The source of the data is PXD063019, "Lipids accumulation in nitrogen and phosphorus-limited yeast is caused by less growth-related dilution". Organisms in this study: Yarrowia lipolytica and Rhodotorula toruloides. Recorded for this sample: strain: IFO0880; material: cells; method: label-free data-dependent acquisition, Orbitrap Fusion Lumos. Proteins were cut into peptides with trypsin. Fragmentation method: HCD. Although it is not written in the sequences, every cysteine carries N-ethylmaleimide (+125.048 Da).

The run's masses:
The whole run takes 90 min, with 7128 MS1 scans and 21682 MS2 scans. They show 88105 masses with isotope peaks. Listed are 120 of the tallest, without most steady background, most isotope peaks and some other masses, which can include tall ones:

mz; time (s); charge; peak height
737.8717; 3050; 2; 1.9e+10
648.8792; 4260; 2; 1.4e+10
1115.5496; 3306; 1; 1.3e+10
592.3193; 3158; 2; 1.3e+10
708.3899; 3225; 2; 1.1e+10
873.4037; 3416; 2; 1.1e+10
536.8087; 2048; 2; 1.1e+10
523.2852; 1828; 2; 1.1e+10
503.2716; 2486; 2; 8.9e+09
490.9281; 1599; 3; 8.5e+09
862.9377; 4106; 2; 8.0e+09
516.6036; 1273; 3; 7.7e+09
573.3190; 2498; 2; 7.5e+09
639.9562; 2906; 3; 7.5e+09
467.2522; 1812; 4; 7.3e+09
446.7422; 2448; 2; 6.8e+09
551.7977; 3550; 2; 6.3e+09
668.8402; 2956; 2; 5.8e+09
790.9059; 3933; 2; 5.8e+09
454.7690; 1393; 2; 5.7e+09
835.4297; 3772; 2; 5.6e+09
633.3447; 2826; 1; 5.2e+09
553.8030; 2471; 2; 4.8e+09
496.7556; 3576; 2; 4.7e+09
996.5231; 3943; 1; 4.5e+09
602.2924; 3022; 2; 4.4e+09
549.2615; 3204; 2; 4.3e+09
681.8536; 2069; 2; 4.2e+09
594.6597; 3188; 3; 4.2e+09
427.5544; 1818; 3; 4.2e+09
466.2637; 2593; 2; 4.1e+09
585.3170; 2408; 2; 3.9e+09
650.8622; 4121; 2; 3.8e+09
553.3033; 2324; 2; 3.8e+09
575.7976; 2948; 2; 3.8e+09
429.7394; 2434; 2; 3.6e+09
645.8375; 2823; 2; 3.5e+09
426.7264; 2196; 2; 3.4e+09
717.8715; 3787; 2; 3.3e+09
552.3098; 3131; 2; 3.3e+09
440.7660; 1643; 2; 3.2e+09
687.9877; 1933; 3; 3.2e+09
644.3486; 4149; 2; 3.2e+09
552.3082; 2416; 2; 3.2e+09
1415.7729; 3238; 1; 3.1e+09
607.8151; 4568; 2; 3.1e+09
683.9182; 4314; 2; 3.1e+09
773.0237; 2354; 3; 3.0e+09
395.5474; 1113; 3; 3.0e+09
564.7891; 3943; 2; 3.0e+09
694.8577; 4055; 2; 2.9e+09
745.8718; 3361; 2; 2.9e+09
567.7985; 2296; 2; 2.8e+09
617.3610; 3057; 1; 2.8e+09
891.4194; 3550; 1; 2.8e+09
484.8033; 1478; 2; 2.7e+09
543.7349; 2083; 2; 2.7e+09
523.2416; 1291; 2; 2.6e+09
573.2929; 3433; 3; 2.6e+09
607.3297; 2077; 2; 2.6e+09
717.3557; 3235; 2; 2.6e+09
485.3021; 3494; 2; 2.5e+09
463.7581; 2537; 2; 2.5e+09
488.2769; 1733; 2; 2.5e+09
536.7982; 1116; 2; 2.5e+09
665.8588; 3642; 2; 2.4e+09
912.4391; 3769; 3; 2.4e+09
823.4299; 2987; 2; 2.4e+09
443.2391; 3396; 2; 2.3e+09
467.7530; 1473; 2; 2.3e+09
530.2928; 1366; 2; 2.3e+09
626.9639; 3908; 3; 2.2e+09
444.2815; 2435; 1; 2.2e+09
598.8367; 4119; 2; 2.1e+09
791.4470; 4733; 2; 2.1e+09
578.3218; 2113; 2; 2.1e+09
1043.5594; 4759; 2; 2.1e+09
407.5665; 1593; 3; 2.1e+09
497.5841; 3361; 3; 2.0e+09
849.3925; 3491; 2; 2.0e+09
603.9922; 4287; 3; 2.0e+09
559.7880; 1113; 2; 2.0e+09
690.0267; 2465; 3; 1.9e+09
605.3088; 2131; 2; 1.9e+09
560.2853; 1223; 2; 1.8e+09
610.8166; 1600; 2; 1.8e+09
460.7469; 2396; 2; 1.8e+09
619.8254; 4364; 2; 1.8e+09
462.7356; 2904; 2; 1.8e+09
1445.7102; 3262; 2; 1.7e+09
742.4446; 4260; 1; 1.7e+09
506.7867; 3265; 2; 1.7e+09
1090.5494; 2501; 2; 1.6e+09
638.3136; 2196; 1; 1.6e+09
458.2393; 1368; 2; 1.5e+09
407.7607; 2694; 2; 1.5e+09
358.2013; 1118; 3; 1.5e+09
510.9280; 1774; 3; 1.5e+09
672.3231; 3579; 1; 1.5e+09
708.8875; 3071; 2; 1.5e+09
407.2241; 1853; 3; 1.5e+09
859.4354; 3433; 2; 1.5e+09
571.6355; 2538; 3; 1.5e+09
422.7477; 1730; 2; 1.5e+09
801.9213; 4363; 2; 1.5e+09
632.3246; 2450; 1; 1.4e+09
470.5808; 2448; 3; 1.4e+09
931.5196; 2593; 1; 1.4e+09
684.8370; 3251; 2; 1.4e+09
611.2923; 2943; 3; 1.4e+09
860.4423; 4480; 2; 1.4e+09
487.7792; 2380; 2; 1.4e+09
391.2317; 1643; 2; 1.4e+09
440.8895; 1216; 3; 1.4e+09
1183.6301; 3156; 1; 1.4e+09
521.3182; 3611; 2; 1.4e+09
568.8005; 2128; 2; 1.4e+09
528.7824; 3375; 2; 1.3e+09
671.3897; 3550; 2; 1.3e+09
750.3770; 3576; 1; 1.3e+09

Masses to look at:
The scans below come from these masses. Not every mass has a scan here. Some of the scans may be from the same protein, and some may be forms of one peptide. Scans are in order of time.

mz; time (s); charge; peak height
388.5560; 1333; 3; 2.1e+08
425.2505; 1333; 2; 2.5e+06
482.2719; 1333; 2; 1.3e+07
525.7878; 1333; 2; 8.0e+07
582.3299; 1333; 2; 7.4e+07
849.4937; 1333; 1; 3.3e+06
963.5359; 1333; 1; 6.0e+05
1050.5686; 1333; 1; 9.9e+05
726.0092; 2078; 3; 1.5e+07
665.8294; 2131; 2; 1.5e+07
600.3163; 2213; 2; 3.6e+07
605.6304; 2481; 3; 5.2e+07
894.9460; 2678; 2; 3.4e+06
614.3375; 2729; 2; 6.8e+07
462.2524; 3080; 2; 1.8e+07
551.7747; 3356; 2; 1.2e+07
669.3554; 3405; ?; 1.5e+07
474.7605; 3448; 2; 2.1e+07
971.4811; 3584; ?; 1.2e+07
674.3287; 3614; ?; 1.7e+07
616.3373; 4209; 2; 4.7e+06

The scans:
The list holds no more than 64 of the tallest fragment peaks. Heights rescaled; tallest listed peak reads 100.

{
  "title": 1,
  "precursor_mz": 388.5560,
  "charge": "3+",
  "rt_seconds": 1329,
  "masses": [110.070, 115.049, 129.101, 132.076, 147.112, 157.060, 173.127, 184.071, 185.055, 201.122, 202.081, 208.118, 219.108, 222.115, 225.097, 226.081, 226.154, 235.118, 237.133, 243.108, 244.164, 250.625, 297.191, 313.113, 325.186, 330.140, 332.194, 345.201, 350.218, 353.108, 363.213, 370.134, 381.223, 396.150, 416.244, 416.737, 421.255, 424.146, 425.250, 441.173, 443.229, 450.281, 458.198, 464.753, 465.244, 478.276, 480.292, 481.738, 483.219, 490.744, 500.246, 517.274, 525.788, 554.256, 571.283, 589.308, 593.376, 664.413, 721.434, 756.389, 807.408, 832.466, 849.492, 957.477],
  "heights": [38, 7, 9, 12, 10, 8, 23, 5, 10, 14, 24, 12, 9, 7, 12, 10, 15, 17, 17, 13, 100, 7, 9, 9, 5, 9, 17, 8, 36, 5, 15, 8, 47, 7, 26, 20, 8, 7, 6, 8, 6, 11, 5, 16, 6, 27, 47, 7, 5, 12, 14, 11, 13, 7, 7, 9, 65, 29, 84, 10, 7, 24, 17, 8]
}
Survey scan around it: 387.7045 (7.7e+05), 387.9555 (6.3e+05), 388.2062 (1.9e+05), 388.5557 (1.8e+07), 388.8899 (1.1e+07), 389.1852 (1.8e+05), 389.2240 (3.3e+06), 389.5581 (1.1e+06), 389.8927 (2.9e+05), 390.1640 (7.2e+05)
Best hit: ISNQGALVHPK
ID confidence: 99%
Alternatives: none found
Source protein: Eukaryotic translation initiation factor 6 (FGENESH: predicted gene_11.336, A0A061B3S8)
Peaks accounted for: 244.16 is y2, 721.43 is y7, 593.38 is y5, 480.29 is y4, 381.22 is y3, 110.07 is Imm-H, 350.22 is LVH internal, 664.41 is y6, 202.08 is SN internal, 832.47 is y8-NH3, 173.13 is a2, 416.74 is y8-NH3^2, 237.13 is VH internal, 849.49 is y8, 235.12 is HP internal, 363.21 is y3-H2O, 226.15 is y2-H2O, 500.25 is b5, 201.12 is b2, 243.11 is NQ internal, 525.79 is y10^2, 517.27 is y10-NH3^2, 147.11 is y1, 297.19 is y5^2, 330.14 is SNQ internal, 129.10 is y1-H2O, 421.26 is ALVH internal, 571.28 is b6, 554.26 is b6-NH3, 425.25 is y8^2, 483.22 is b5-NH3, 184.07 is SN-H2O internal

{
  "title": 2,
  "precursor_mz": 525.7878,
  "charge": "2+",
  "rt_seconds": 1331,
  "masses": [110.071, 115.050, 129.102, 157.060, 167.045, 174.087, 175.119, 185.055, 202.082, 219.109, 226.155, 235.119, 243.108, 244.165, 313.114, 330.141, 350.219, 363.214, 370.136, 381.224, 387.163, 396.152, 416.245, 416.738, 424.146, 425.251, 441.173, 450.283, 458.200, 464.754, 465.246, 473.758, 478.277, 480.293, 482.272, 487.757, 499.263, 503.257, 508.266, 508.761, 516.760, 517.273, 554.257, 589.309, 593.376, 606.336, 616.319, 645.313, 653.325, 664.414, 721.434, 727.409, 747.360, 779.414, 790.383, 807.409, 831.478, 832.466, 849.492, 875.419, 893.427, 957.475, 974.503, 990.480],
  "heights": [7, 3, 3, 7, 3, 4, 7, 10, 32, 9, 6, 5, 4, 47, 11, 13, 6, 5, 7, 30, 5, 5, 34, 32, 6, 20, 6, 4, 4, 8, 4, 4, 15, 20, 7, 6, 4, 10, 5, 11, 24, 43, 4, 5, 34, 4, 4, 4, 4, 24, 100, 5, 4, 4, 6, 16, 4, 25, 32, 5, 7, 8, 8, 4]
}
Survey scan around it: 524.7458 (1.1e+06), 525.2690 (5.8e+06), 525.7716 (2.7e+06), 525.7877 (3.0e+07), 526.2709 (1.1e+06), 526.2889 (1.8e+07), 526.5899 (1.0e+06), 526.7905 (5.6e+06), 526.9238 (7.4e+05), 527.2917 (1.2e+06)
Relative to scan 1, this peptide measures about 113.09 Da lighter. The two peak together, so the shorter may have broken off the longer in the ion source. The peaks in common include that scan's y2, y3, y4, y5, y6, y7, y8 and y8^2. Shifted by that mass: scan 1's b5 to 387.16 (b4 here), b6 to 458.20 (b5 here).
Best hit: SNQGALVHPK
ID confidence: 99%
Alternatives: none found
Source protein: Eukaryotic translation initiation factor 6 (FGENESH: predicted gene_11.336, A0A061B3S8)
Peaks accounted for: 721.43 is y7, 244.17 is y2, 517.27 is p-NH3^2, 593.38 is y5, 202.08 is b2, 849.49 is y8, 416.74 is y8-NH3^2, 381.22 is y3, 832.47 is y8-NH3, 664.41 is y6, 425.25 is y8^2, 480.29 is y4, 807.41 is b8, 330.14 is b3, 313.11 is b3-NH3, 185.06 is b2-NH3, 370.14 is b4-NH3, 482.27 is y9^2, 110.07 is Imm-H, 350.22 is LVH internal, 226.16 is y2-H2O, 790.38 is b8-NH3, 441.17 is b5-NH3, 387.16 is b4, 363.21 is y3-H2O, 235.12 is HP internal, 174.09 is a2, 473.76 is y9-NH3^2, 554.26 is b6-NH3, 243.11 is NQ internal, 779.41 is a8, 653.33 is b7-NH3, 458.20 is b5, 129.10 is y1-H2O

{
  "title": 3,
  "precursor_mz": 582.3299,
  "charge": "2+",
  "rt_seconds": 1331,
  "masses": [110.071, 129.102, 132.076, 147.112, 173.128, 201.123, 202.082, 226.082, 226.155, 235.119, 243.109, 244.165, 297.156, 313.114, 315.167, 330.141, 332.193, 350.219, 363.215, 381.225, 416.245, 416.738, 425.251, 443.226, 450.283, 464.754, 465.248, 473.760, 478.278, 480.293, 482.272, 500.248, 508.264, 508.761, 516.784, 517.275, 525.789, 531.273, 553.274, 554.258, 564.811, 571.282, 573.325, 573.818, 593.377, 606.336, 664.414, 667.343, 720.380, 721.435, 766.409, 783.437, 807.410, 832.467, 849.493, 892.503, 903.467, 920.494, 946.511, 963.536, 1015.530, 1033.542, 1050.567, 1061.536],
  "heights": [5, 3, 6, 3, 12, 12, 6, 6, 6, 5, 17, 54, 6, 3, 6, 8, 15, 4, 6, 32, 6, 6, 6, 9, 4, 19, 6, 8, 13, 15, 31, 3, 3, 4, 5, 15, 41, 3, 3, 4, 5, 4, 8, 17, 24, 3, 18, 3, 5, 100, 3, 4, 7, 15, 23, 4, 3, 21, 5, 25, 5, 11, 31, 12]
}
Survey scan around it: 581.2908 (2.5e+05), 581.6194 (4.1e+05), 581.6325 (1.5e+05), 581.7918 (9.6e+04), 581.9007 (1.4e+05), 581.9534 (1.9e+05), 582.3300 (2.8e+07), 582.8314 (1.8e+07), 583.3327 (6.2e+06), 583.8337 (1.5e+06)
Same neutral mass as scan 1, at another charge and at about the same time. The peaks in common include that scan's y3, y4, y5, y6, y7, y8, y8^2 and y10^2.
Best hit: ISNQGALVHPK
ID confidence: 99%
Alternatives: none found
Source protein: Eukaryotic translation initiation factor 6 (FGENESH: predicted gene_11.336, A0A061B3S8)
Peaks accounted for: 721.44 is y7, 244.17 is y2, 525.79 is y10^2, 381.23 is y3, 482.27 is y9^2, 1050.57 is y10, 963.54 is y9, 593.38 is y5, 849.49 is y8, 920.49 is b9, 664.41 is y6, 243.11 is NQ internal, 573.82 is p-NH3^2, 517.28 is y10-NH3^2, 832.47 is y8-NH3, 480.29 is y4, 173.13 is a2, 201.12 is b2, 1033.54 is y10-NH3, 443.23 is b4, 573.33 is p-H2O^2, 330.14 is SNQ internal, 473.76 is y9-NH3^2, 202.08 is SN internal, 226.16 is y2-H2O, 425.25 is y8^2, 363.22 is y3-H2O, 416.74 is y8-NH3^2, 297.16 is b3-H2O, 315.17 is b3, 110.07 is Imm-H, 946.51 is y9-NH3, 516.78 is y10-H2O^2, 235.12 is HP internal, 554.26 is b6-NH3, 571.28 is b6, 350.22 is LVH internal, 783.44 is b8, 892.50 is a9, 129.10 is y1-H2O, 903.47 is b9-NH3, 766.41 is b8-NH3, 500.25 is b5, 147.11 is y1, 667.34 is b7-NH3, 553.27 is b6-H2O

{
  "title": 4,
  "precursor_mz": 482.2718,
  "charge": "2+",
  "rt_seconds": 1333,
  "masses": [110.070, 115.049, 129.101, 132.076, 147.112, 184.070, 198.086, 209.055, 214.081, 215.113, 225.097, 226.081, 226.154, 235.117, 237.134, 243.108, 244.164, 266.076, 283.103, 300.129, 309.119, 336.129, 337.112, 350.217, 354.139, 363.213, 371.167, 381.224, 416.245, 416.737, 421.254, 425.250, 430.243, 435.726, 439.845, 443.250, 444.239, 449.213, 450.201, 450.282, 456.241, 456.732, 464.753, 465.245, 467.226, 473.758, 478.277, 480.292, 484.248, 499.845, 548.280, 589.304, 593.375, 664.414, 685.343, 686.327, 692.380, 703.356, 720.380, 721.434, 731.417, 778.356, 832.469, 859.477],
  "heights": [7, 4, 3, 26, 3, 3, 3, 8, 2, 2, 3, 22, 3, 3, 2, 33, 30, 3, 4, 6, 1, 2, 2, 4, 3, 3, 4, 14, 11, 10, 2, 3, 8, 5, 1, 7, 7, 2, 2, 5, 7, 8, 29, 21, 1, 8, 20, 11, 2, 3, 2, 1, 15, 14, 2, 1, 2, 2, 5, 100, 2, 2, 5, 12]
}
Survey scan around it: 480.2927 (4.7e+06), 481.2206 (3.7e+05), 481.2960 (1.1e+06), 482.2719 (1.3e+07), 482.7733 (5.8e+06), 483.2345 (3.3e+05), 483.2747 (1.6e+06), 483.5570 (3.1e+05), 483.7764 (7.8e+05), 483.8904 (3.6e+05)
Against scan 2, this peptide measures about 87.03 Da lighter. The two peak together, so the shorter may have broken off the longer in the ion source. Shared peaks include that scan's y2, y3, y4, y5, y6, y7 and y8^2. Moved by the same mass: that scan's b3 to 243.11 (b2 here), b4 to 300.13 (b3 here), b5 to 371.17 (b4 here), b8 to 720.38 (b7 here).
Best hit: NQGALVHPK
ID confidence: 99%
Alternatives: none found
Source protein: Eukaryotic translation initiation factor 6 (FGENESH: predicted gene_11.336, A0A061B3S8)
Peaks accounted for: 721.43 is y7, 243.11 is b2, 244.16 is y2, 226.08 is b2-NH3, 593.38 is y5, 664.41 is y6, 381.22 is y3, 480.29 is y4, 416.74 is y8-NH3^2, 473.76 is p-NH3^2, 110.07 is Imm-H, 300.13 is b3, 832.47 is y8-NH3, 720.38 is b7, 371.17 is b4, 350.22 is LVH internal, 283.10 is b3-NH3, 226.15 is y2-H2O, 425.25 is y8^2, 235.12 is HP internal, 363.21 is y3-H2O, 147.11 is y1, 225.10 is b2-H2O, 354.14 is b4-NH3, 129.10 is y1-H2O, 421.25 is ALVH internal, 215.11 is a2, 237.13 is VH internal, 484.25 is b5, 703.36 is b7-NH3, 692.38 is a7, 467.23 is b5-NH3

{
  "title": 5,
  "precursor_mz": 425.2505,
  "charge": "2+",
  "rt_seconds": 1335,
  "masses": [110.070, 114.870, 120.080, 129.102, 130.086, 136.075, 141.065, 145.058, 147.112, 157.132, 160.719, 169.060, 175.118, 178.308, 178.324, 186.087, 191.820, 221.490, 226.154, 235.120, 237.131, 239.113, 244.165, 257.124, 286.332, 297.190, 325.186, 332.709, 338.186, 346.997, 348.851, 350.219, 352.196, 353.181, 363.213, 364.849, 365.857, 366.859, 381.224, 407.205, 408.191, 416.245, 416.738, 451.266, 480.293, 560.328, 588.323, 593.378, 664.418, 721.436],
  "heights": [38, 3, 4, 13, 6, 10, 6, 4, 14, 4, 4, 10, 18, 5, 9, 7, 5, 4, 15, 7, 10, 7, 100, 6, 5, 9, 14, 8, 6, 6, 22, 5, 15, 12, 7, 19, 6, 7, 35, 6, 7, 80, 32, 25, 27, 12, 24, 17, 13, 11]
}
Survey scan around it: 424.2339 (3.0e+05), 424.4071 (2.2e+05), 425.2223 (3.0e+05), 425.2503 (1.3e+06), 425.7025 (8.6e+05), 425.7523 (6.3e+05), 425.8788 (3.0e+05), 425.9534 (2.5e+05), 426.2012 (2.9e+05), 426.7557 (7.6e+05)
Against scan 4, this peptide measures about 114.04 Da lighter. The two peak together, so the shorter may have broken off the longer in the ion source. The peaks in common include scan 4's y1, y2, y3, y4, y5, y6 and y7. Shifted by that mass: scan 4's b3 to 186.09 (b2 here), b4 to 257.12 (b3 here).
Best hit: QGALVHPK
ID confidence: 99%
Alternatives: none found
Source protein: Eukaryotic translation initiation factor 6 (FGENESH: predicted gene_11.336, A0A061B3S8)
Peaks accounted for: 244.17 is y2, 416.25 is p-H2O^2, 110.07 is Imm-H, 381.22 is y3, 416.74 is p-NH3^2, 480.29 is y4, 451.27 is b5-H2O, 588.32 is b6-H2O, 593.38 is y5, 352.20 is b7^2, 226.15 is y2-H2O, 147.11 is y1, 664.42 is y6, 129.10 is y1-H2O, 353.18 is b4-NH3, 721.44 is y7, 169.06 is b2-NH3, 297.19 is y5^2, 332.71 is y6^2, 363.21 is y3-H2O, 239.11 is b3-H2O, 235.12 is HP internal, 186.09 is b2, 257.12 is b3, 130.09 is y1-NH3, 350.22 is LVH internal

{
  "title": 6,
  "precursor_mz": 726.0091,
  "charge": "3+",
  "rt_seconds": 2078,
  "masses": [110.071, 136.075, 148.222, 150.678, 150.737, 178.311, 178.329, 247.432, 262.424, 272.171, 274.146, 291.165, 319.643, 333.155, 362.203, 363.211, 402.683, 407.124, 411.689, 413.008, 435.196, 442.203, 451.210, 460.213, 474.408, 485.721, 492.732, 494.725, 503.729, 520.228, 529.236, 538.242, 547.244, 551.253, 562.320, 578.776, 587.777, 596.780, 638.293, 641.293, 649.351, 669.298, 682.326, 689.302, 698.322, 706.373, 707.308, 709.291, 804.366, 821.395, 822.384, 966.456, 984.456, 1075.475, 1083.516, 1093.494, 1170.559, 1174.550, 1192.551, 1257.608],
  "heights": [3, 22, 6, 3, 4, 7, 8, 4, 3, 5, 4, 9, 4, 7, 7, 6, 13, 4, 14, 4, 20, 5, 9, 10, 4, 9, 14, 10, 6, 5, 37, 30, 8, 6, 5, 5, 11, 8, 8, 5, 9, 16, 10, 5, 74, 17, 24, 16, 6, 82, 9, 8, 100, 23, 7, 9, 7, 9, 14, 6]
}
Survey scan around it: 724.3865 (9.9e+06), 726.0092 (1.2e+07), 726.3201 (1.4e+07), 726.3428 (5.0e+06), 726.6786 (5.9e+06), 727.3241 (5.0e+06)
Best hit: SPASHASSPPSSVYN[Deamidated]GSSLAGSK
ID confidence: 99%
Alternatives: none found
Source protein: BY PROTMAP: gi|472585609|gb|EMS23160.1| regulatory protein Ral2 [Rhodosporidium toruloides NP11] gi|647400705|emb|CDR46396.1| RHTO0S12e04038g1_1 [Rhodosporidium toruloides] (FGENESH: predicted gene_14.99, A0A0K3CNW6)
Peaks accounted for: 984.46 is y10, 821.40 is y9, 538.24 is b12-H2O^2, 707.31 is b8-H2O, 1075.48 is b12-H2O, 136.08 is Imm-Y, 706.37 is y8, 669.30 is b14-H2O^2, 1192.55 is b13, 492.73 is y10^2, 411.69 is b9^2, 402.68 is b9-H2O^2, 587.78 is b13-H2O^2, 460.21 is b10^2, 494.73 is b11-H2O^2, 649.35 is y7, 291.17 is y3, 451.21 is b10-H2O^2, 1093.49 is b12, 1174.55 is b13-H2O, 822.38 is b9, 547.24 is b12^2, 638.29 is b7, 596.78 is b13^2, 966.46 is y10-H2O, 362.20 is y4, 1170.56 is y12, 1083.52 is y11, 1257.61 is y13, 503.73 is b11^2, 551.25 is b6, 804.37 is b9-H2O, 562.32 is y6, 319.64 is b7^2, 110.07 is Imm-H

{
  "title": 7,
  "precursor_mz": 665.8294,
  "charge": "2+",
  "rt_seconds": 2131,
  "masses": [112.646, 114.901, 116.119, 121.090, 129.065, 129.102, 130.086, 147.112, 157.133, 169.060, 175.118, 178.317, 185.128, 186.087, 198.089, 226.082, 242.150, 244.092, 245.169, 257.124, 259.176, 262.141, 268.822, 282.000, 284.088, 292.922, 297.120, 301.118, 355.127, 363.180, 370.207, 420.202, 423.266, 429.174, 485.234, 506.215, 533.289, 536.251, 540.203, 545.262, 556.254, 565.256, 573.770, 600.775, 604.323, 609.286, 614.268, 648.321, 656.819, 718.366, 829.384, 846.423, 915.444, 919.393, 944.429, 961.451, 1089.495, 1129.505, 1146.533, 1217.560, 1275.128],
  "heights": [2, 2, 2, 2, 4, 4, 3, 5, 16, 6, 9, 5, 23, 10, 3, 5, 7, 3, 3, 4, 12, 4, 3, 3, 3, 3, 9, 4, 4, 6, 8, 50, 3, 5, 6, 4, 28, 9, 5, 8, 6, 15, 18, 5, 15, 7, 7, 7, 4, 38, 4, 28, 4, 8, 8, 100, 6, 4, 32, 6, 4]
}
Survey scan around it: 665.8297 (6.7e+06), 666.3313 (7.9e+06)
Best hit: LAGQDQNAIGGMR
ID confidence: 99%
Alternatives: none found
Source protein: Eukaryotic translation initiation factor 6 (FGENESH: predicted gene_11.336, A0A061B3S8)
Peaks accounted for: 961.45 is y9, 420.20 is y4, 718.37 is y7, 1146.53 is y11, 846.42 is y8, 533.29 is y5, 185.13 is b2, 573.77 is y11^2, 157.13 is a2, 565.26 is y11-NH3^2, 604.32 is y6, 186.09 is GQ internal, 175.12 is y1, 536.25 is y10-H2O^2, 545.26 is y10^2, 944.43 is y9-NH3, 370.21 is b4, 242.15 is b3, 609.29 is y12^2, 1217.56 is y12, 363.18 is y3, 485.23 is b5, 600.78 is y12-NH3^2, 429.17 is GQDQ internal, 257.12 is AGQ internal, 656.82 is p-H2O^2, 1129.51 is y11-NH3, 129.07 is AG internal, 244.09 is QD internal

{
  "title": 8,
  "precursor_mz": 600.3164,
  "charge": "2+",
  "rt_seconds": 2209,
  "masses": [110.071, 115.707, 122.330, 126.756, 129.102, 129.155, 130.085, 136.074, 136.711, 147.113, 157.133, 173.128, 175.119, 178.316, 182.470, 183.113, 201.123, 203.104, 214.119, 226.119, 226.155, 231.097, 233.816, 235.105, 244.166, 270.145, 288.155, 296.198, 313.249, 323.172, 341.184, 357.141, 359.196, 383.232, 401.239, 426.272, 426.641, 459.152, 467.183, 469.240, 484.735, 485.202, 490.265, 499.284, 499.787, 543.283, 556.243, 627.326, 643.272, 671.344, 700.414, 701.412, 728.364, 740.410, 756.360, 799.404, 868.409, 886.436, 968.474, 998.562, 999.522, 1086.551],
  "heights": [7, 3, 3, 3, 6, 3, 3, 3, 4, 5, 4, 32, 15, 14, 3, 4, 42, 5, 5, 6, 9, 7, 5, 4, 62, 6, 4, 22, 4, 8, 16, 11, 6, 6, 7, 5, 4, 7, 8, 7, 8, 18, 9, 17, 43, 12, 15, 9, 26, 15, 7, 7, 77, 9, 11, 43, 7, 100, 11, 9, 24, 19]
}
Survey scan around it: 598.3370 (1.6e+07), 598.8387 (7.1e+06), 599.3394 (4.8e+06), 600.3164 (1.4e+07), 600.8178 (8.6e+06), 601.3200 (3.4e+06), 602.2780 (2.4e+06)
Best hit: LSISAGAGPSDPK
ID confidence: 99%
Alternatives: none found
Source protein: Proteophosphoglycan ppg4 (FGENESH: predicted gene_1.34, A0A0K3C5Q5)
Peaks accounted for: 886.44 is y10, 728.36 is y8, 244.17 is y2, 799.40 is y9, 201.12 is b2, 173.13 is a2, 999.52 is y11, 296.20 is b3-H2O, 1086.55 is y12, 341.18 is y3-H2O, 671.34 is y7, 543.28 is y5, 357.14 is GPSD internal, 226.16 is y2-H2O, 401.24 is b4, 868.41 is y10-H2O, 129.10 is y1-H2O, 270.15 is SIS-H2O internal, 383.23 is b4-H2O, 226.12 is AGP internal, 359.20 is y3, 147.11 is y1, 183.11 is b2-H2O, 288.16 is SIS internal, 130.09 is y1-NH3

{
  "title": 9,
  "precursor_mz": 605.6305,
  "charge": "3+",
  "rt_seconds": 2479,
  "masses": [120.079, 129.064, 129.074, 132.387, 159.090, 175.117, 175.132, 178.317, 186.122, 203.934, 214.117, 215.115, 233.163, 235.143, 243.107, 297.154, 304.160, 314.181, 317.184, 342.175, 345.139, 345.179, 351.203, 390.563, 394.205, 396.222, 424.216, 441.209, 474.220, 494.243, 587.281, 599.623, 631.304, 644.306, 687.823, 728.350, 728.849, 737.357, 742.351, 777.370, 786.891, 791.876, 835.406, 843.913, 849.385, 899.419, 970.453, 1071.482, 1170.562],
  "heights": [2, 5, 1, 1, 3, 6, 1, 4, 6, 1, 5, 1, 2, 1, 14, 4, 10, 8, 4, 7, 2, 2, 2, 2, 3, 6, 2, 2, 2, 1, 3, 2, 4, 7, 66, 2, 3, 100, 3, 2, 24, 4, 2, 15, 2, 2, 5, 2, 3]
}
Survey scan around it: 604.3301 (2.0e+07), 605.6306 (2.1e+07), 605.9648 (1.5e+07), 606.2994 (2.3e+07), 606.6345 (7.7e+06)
Best hit: GANVVSNWAERPTEER
ID confidence: 99%
Alternatives: none found
Source protein: BY PROTMAP: gi|472585609|gb|EMS23160.1| regulatory protein Ral2 [Rhodosporidium toruloides NP11] gi|647400705|emb|CDR46396.1| RHTO0S12e04038g1_1 [Rhodosporidium toruloides] (FGENESH: predicted gene_14.99, A0A0K3CNW6)
Peaks accounted for: 737.36 is y12^2, 687.82 is y11^2, 786.89 is y13^2, 843.91 is y14^2, 243.11 is b3, 304.16 is y2, 314.18 is a4, 342.18 is b4, 644.31 is y10^2, 175.12 is y1, 186.12 is NV-CO internal, 129.06 is b2, 970.45 is y8-NH3, 214.12 is NV internal, 631.30 is y5, 394.21 is y6^2, 587.28 is y9^2, 159.09 is Imm-W, 728.85 is y12-NH3^2, 728.35 is y12-H2O^2, 835.41 is y14-NH3^2, 599.62 is p-H2O^3, 424.22 is b5-NH3, 899.42 is y7-NH3, 494.24 is y8^2, 215.12 is a3

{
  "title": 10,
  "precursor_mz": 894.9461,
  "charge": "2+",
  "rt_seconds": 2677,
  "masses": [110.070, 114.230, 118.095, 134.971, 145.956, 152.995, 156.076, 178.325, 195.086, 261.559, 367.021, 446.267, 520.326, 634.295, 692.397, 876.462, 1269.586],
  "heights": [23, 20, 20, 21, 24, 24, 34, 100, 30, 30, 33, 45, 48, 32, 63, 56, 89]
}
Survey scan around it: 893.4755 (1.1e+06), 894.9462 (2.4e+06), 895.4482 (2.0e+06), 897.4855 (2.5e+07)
Best hit: HGLLVPNSTTDQELQH
ID confidence: 60%
Alternatives: other, probability 40%
Source protein: Eukaryotic translation initiation factor 6 (FGENESH: predicted gene_11.336, A0A061B3S8), if the peptide is right
Peaks accounted for: 1269.59 is y11, 520.33 is b5, 156.08 is y1, 195.09 is b2, 110.07 is Imm-H

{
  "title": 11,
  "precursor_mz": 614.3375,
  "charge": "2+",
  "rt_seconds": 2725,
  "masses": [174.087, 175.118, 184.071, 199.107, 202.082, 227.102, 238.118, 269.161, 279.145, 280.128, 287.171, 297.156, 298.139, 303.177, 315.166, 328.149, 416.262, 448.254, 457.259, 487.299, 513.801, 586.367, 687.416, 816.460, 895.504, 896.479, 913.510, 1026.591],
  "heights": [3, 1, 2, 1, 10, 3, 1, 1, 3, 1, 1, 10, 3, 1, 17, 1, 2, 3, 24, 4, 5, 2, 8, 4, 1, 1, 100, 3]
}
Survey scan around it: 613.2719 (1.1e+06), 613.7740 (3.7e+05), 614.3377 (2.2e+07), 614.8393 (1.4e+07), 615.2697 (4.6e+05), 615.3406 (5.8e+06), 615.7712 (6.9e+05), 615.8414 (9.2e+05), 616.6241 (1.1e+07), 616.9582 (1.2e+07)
Best hit: NSLPETVAIQR
ID confidence: 99%
Alternatives: none found
Source protein: Eukaryotic translation initiation factor 6 (FGENESH: predicted gene_11.336, A0A061B3S8)
Peaks accounted for: 913.51 is y8, 457.26 is y8^2, 315.17 is b3, 202.08 is b2, 297.16 is b3-H2O, 687.42 is y6, 513.80 is y9^2, 816.46 is y7, 487.30 is y4, 1026.59 is y9, 174.09 is a2, 298.14 is b3-NH3, 448.25 is y8-H2O^2, 227.10 is PE internal, 586.37 is y5, 184.07 is b2-H2O, 416.26 is y3, 895.50 is y8-H2O, 199.11 is PE-CO internal, 303.18 is y2, 175.12 is y1, 287.17 is a3, 328.15 is PET internal, 896.48 is y8-NH3

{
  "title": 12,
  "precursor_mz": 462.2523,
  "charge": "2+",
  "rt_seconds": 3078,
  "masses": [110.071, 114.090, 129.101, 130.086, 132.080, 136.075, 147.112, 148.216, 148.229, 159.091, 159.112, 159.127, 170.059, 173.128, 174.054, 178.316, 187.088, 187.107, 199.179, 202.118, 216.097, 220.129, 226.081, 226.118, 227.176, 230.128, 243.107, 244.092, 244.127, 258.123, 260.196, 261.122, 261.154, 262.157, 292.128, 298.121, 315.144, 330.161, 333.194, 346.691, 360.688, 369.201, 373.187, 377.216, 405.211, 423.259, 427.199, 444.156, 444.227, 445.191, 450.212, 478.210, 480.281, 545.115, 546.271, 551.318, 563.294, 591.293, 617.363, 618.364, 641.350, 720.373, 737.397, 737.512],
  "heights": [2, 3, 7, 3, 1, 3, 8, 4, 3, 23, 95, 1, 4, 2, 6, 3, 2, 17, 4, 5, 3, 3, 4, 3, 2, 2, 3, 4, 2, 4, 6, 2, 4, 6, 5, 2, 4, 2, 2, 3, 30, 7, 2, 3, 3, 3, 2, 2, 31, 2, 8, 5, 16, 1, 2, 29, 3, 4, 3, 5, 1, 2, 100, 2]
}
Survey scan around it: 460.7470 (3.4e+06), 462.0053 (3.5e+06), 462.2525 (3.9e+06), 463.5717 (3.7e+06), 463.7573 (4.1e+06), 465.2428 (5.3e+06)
Best hit: SVWAGYIK
ID confidence: 99%
Alternatives: none found
Source protein: histone acetyltransferase (AAT19DRAFT_13098, A0A2T0ADI4)
Peaks accounted for: 737.40 is y6, 159.11 is a2, 444.23 is b4, 360.69 is y6-NH3^2, 551.32 is y5, 159.09 is Imm-W, 187.11 is b2, 480.28 is y4, 147.11 is y1, 369.20 is y6^2, 129.10 is y1-H2O, 260.20 is y2, 292.13 is AGY internal, 478.21 is WAGY internal, 315.14 is WAG internal, 258.12 is WA internal, 405.21 is AGYI internal, 130.09 is y1-NH3, 423.26 is y3, 136.08 is Imm-Y, 720.37 is y6-NH3, 230.13 is WA-CO internal, 373.19 is b3

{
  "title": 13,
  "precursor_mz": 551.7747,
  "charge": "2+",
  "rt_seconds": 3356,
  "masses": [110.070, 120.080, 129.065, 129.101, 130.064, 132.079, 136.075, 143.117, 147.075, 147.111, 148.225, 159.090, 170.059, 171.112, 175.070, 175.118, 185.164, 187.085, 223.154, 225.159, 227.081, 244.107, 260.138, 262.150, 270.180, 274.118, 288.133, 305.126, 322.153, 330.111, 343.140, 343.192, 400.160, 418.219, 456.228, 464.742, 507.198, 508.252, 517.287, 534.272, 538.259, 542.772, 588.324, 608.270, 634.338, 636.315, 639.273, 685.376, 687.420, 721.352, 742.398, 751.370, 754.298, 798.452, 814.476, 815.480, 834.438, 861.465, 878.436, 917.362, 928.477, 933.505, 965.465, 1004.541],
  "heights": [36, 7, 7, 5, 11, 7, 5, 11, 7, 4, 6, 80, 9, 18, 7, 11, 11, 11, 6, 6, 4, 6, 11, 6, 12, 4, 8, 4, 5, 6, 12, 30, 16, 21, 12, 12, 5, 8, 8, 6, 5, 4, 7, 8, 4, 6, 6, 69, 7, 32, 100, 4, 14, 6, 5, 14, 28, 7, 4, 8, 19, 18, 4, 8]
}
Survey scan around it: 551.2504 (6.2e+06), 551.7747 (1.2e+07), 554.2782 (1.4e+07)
Best hit: SSWGPAVGWR
ID confidence: 99%
Alternatives: none found
Source protein: BY PROTMAP: gi|472585609|gb|EMS23160.1| regulatory protein Ral2 [Rhodosporidium toruloides NP11] gi|647400705|emb|CDR46396.1| RHTO0S12e04038g1_1 [Rhodosporidium toruloides] (FGENESH: predicted gene_14.99, A0A0K3CNW6)
Peaks accounted for: 742.40 is y7, 159.09 is Imm-W, 685.38 is y6, 343.19 is y6^2, 418.22 is y3, 928.48 is y8, 171.11 is AV internal, 400.16 is b4-H2O, 343.14 is b3-H2O, 464.74 is y8^2, 456.23 is y8-NH3^2, 143.12 is AV-CO internal, 175.12 is y1, 517.29 is y4, 147.08 is a2, 175.07 is b2, 588.32 is y5, 244.11 is WG internal, 542.77 is p-H2O^2, 274.12 is SW internal

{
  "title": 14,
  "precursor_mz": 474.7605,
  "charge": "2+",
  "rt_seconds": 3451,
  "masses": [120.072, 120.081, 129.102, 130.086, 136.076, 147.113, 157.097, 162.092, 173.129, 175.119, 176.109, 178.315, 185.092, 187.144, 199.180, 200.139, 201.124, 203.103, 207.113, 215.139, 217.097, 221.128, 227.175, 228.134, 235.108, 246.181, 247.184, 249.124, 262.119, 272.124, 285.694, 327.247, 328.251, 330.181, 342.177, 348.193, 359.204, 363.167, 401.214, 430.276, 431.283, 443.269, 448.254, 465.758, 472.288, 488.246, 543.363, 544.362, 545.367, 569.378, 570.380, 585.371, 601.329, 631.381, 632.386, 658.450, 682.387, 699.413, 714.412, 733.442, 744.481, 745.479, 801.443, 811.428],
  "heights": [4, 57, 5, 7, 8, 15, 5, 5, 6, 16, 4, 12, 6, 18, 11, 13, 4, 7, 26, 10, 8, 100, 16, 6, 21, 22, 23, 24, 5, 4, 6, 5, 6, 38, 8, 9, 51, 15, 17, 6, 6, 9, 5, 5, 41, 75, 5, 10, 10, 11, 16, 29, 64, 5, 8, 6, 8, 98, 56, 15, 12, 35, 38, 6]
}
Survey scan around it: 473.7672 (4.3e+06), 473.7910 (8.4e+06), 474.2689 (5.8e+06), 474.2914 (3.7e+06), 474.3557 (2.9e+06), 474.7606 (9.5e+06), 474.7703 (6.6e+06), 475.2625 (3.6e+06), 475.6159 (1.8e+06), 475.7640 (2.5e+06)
Best hit: FSLLSPER
ID confidence: 95%
Alternatives: none found
Source protein: Mitochondrial inner membrane protease subunit (FGENESH: predicted gene_2.373, A0A0K3C8Z7)
Peaks accounted for: 488.25 is y4, 601.33 is y5, 120.08 is Imm-F, 714.41 is y6, 330.18 is b3-H2O, 801.44 is y7, 207.11 is a2, 235.11 is b2, 401.21 is y3, 175.12 is y1, 348.19 is b3, 443.27 is b4-H2O, 217.10 is b2-H2O, 465.76 is p-H2O^2

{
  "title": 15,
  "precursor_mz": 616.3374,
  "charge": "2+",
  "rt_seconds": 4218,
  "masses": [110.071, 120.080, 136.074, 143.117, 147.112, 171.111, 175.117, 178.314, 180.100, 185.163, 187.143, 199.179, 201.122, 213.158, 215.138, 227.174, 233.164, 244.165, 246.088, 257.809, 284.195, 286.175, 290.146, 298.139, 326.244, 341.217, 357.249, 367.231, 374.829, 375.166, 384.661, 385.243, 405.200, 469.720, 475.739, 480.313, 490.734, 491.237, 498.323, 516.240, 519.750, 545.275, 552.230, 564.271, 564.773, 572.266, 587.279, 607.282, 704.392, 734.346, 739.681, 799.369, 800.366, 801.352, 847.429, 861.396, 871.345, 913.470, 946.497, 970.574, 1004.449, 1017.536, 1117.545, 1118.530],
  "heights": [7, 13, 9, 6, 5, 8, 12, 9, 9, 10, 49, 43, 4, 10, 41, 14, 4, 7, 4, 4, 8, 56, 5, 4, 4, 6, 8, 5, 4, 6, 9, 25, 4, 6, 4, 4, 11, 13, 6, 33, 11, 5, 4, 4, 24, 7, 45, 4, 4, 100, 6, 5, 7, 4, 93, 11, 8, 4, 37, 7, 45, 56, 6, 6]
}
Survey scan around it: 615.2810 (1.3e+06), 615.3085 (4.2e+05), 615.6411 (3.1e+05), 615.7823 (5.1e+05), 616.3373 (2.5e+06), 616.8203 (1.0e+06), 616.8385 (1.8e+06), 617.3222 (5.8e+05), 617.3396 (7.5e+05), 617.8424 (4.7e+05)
Best hit: TLAVLFAPEDR
ID confidence: 99%
Alternatives: none found
Source protein: Uncharacterized protein (FGENESH: predicted gene_7.368, A0A0K3CHK7)
Peaks accounted for: 734.35 is y6, 847.43 is y7, 1017.54 is y9, 286.18 is b3, 187.14 is a2, 587.28 is y5, 215.14 is b2, 946.50 is y8, 516.24 is y4, 385.24 is b4, 120.08 is Imm-F, 175.12 is y1, 213.16 is VL internal, 185.16 is VL-CO internal, 357.25 is a4, 171.11 is AV internal, 284.20 is LAV internal, 498.32 is b5, 143.12 is AV-CO internal, 367.23 is b4-H2O, 290.15 is y2, 480.31 is b5-H2O, 298.14 is APE internal

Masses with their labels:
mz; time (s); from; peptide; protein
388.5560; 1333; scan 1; ISNQGALVHPK; Eukaryotic translation initiation factor 6 (A0A061B3S8)
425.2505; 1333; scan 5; QGALVHPK; Eukaryotic translation initiation factor 6 (A0A061B3S8)
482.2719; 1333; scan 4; NQGALVHPK; Eukaryotic translation initiation factor 6 (A0A061B3S8)
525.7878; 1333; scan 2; SNQGALVHPK; Eukaryotic translation initiation factor 6 (A0A061B3S8)
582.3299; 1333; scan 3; ISNQGALVHPK; Eukaryotic translation initiation factor 6 (A0A061B3S8)
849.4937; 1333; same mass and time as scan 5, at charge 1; QGALVHPK; Eukaryotic translation initiation factor 6 (A0A061B3S8)
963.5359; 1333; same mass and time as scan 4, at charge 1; NQGALVHPK; Eukaryotic translation initiation factor 6 (A0A061B3S8)
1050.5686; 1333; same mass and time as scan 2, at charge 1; SNQGALVHPK; Eukaryotic translation initiation factor 6 (A0A061B3S8)
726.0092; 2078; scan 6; SPASHASSPPSSVYN[Deamidated]GSSLAGSK; BY PROTMAP: gi|472585609|gb|EMS23160.1| regulatory protein Ral2 [Rhodosporidium toruloides NP11] gi|647400705|emb|CDR46396.1| RHTO0S12e04038g1_1 [Rhodosporidium toruloides] (A0A0K3CNW6)
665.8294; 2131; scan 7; LAGQDQNAIGGMR; Eukaryotic translation initiation factor 6 (A0A061B3S8)
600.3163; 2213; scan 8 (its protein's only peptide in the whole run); LSISAGAGPSDPK; Proteophosphoglycan ppg4 (A0A0K3C5Q5) (rests on one peptide)
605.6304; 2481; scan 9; GANVVSNWAERPTEER; BY PROTMAP: gi|472585609|gb|EMS23160.1| regulatory protein Ral2 [Rhodosporidium toruloides NP11] gi|647400705|emb|CDR46396.1| RHTO0S12e04038g1_1 [Rhodosporidium toruloides] (A0A0K3CNW6)
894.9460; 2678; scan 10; HGLLVPNSTTDQELQH (uncertain); Eukaryotic translation initiation factor 6 (A0A061B3S8), if the peptide is right
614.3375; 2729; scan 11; NSLPETVAIQR; Eukaryotic translation initiation factor 6 (A0A061B3S8)
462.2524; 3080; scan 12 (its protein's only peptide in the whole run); SVWAGYIK; histone acetyltransferase (A0A2T0ADI4) (rests on one peptide)
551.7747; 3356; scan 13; SSWGPAVGWR; BY PROTMAP: gi|472585609|gb|EMS23160.1| regulatory protein Ral2 [Rhodosporidium toruloides NP11] gi|647400705|emb|CDR46396.1| RHTO0S12e04038g1_1 [Rhodosporidium toruloides] (A0A0K3CNW6)
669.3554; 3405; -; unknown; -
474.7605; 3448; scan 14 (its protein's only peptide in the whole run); FSLLSPER; Mitochondrial inner membrane protease subunit (A0A0K3C8Z7) (rests on one peptide)
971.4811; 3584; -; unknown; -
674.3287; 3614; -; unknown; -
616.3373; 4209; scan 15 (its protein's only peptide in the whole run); TLAVLFAPEDR; Uncharacterized protein (A0A0K3CHK7) (rests on one peptide)

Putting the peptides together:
- Scans 1, 2, 3, 4, 5, 7 and 11: 6 peptides of Eukaryotic translation initiation factor 6 (FGENESH: predicted gene_11.336, A0A061B3S8). These scans cover residues 87-97, 155-165 and 225-237 of its 245 residues. Scan 10 may belong here too.
- Scans 6, 9 and 13: 3 peptides of BY PROTMAP: gi|472585609|gb|EMS23160.1| regulatory protein Ral2 [Rhodosporidium toruloides NP11] gi|647400705|emb|CDR46396.1| RHTO0S12e04038g1_1 [Rhodosporidium toruloides] (FGENESH: predicted gene_14.99, A0A0K3CNW6). These scans cover residues 247-262, 362-371 and 685-707 of its 1018 residues.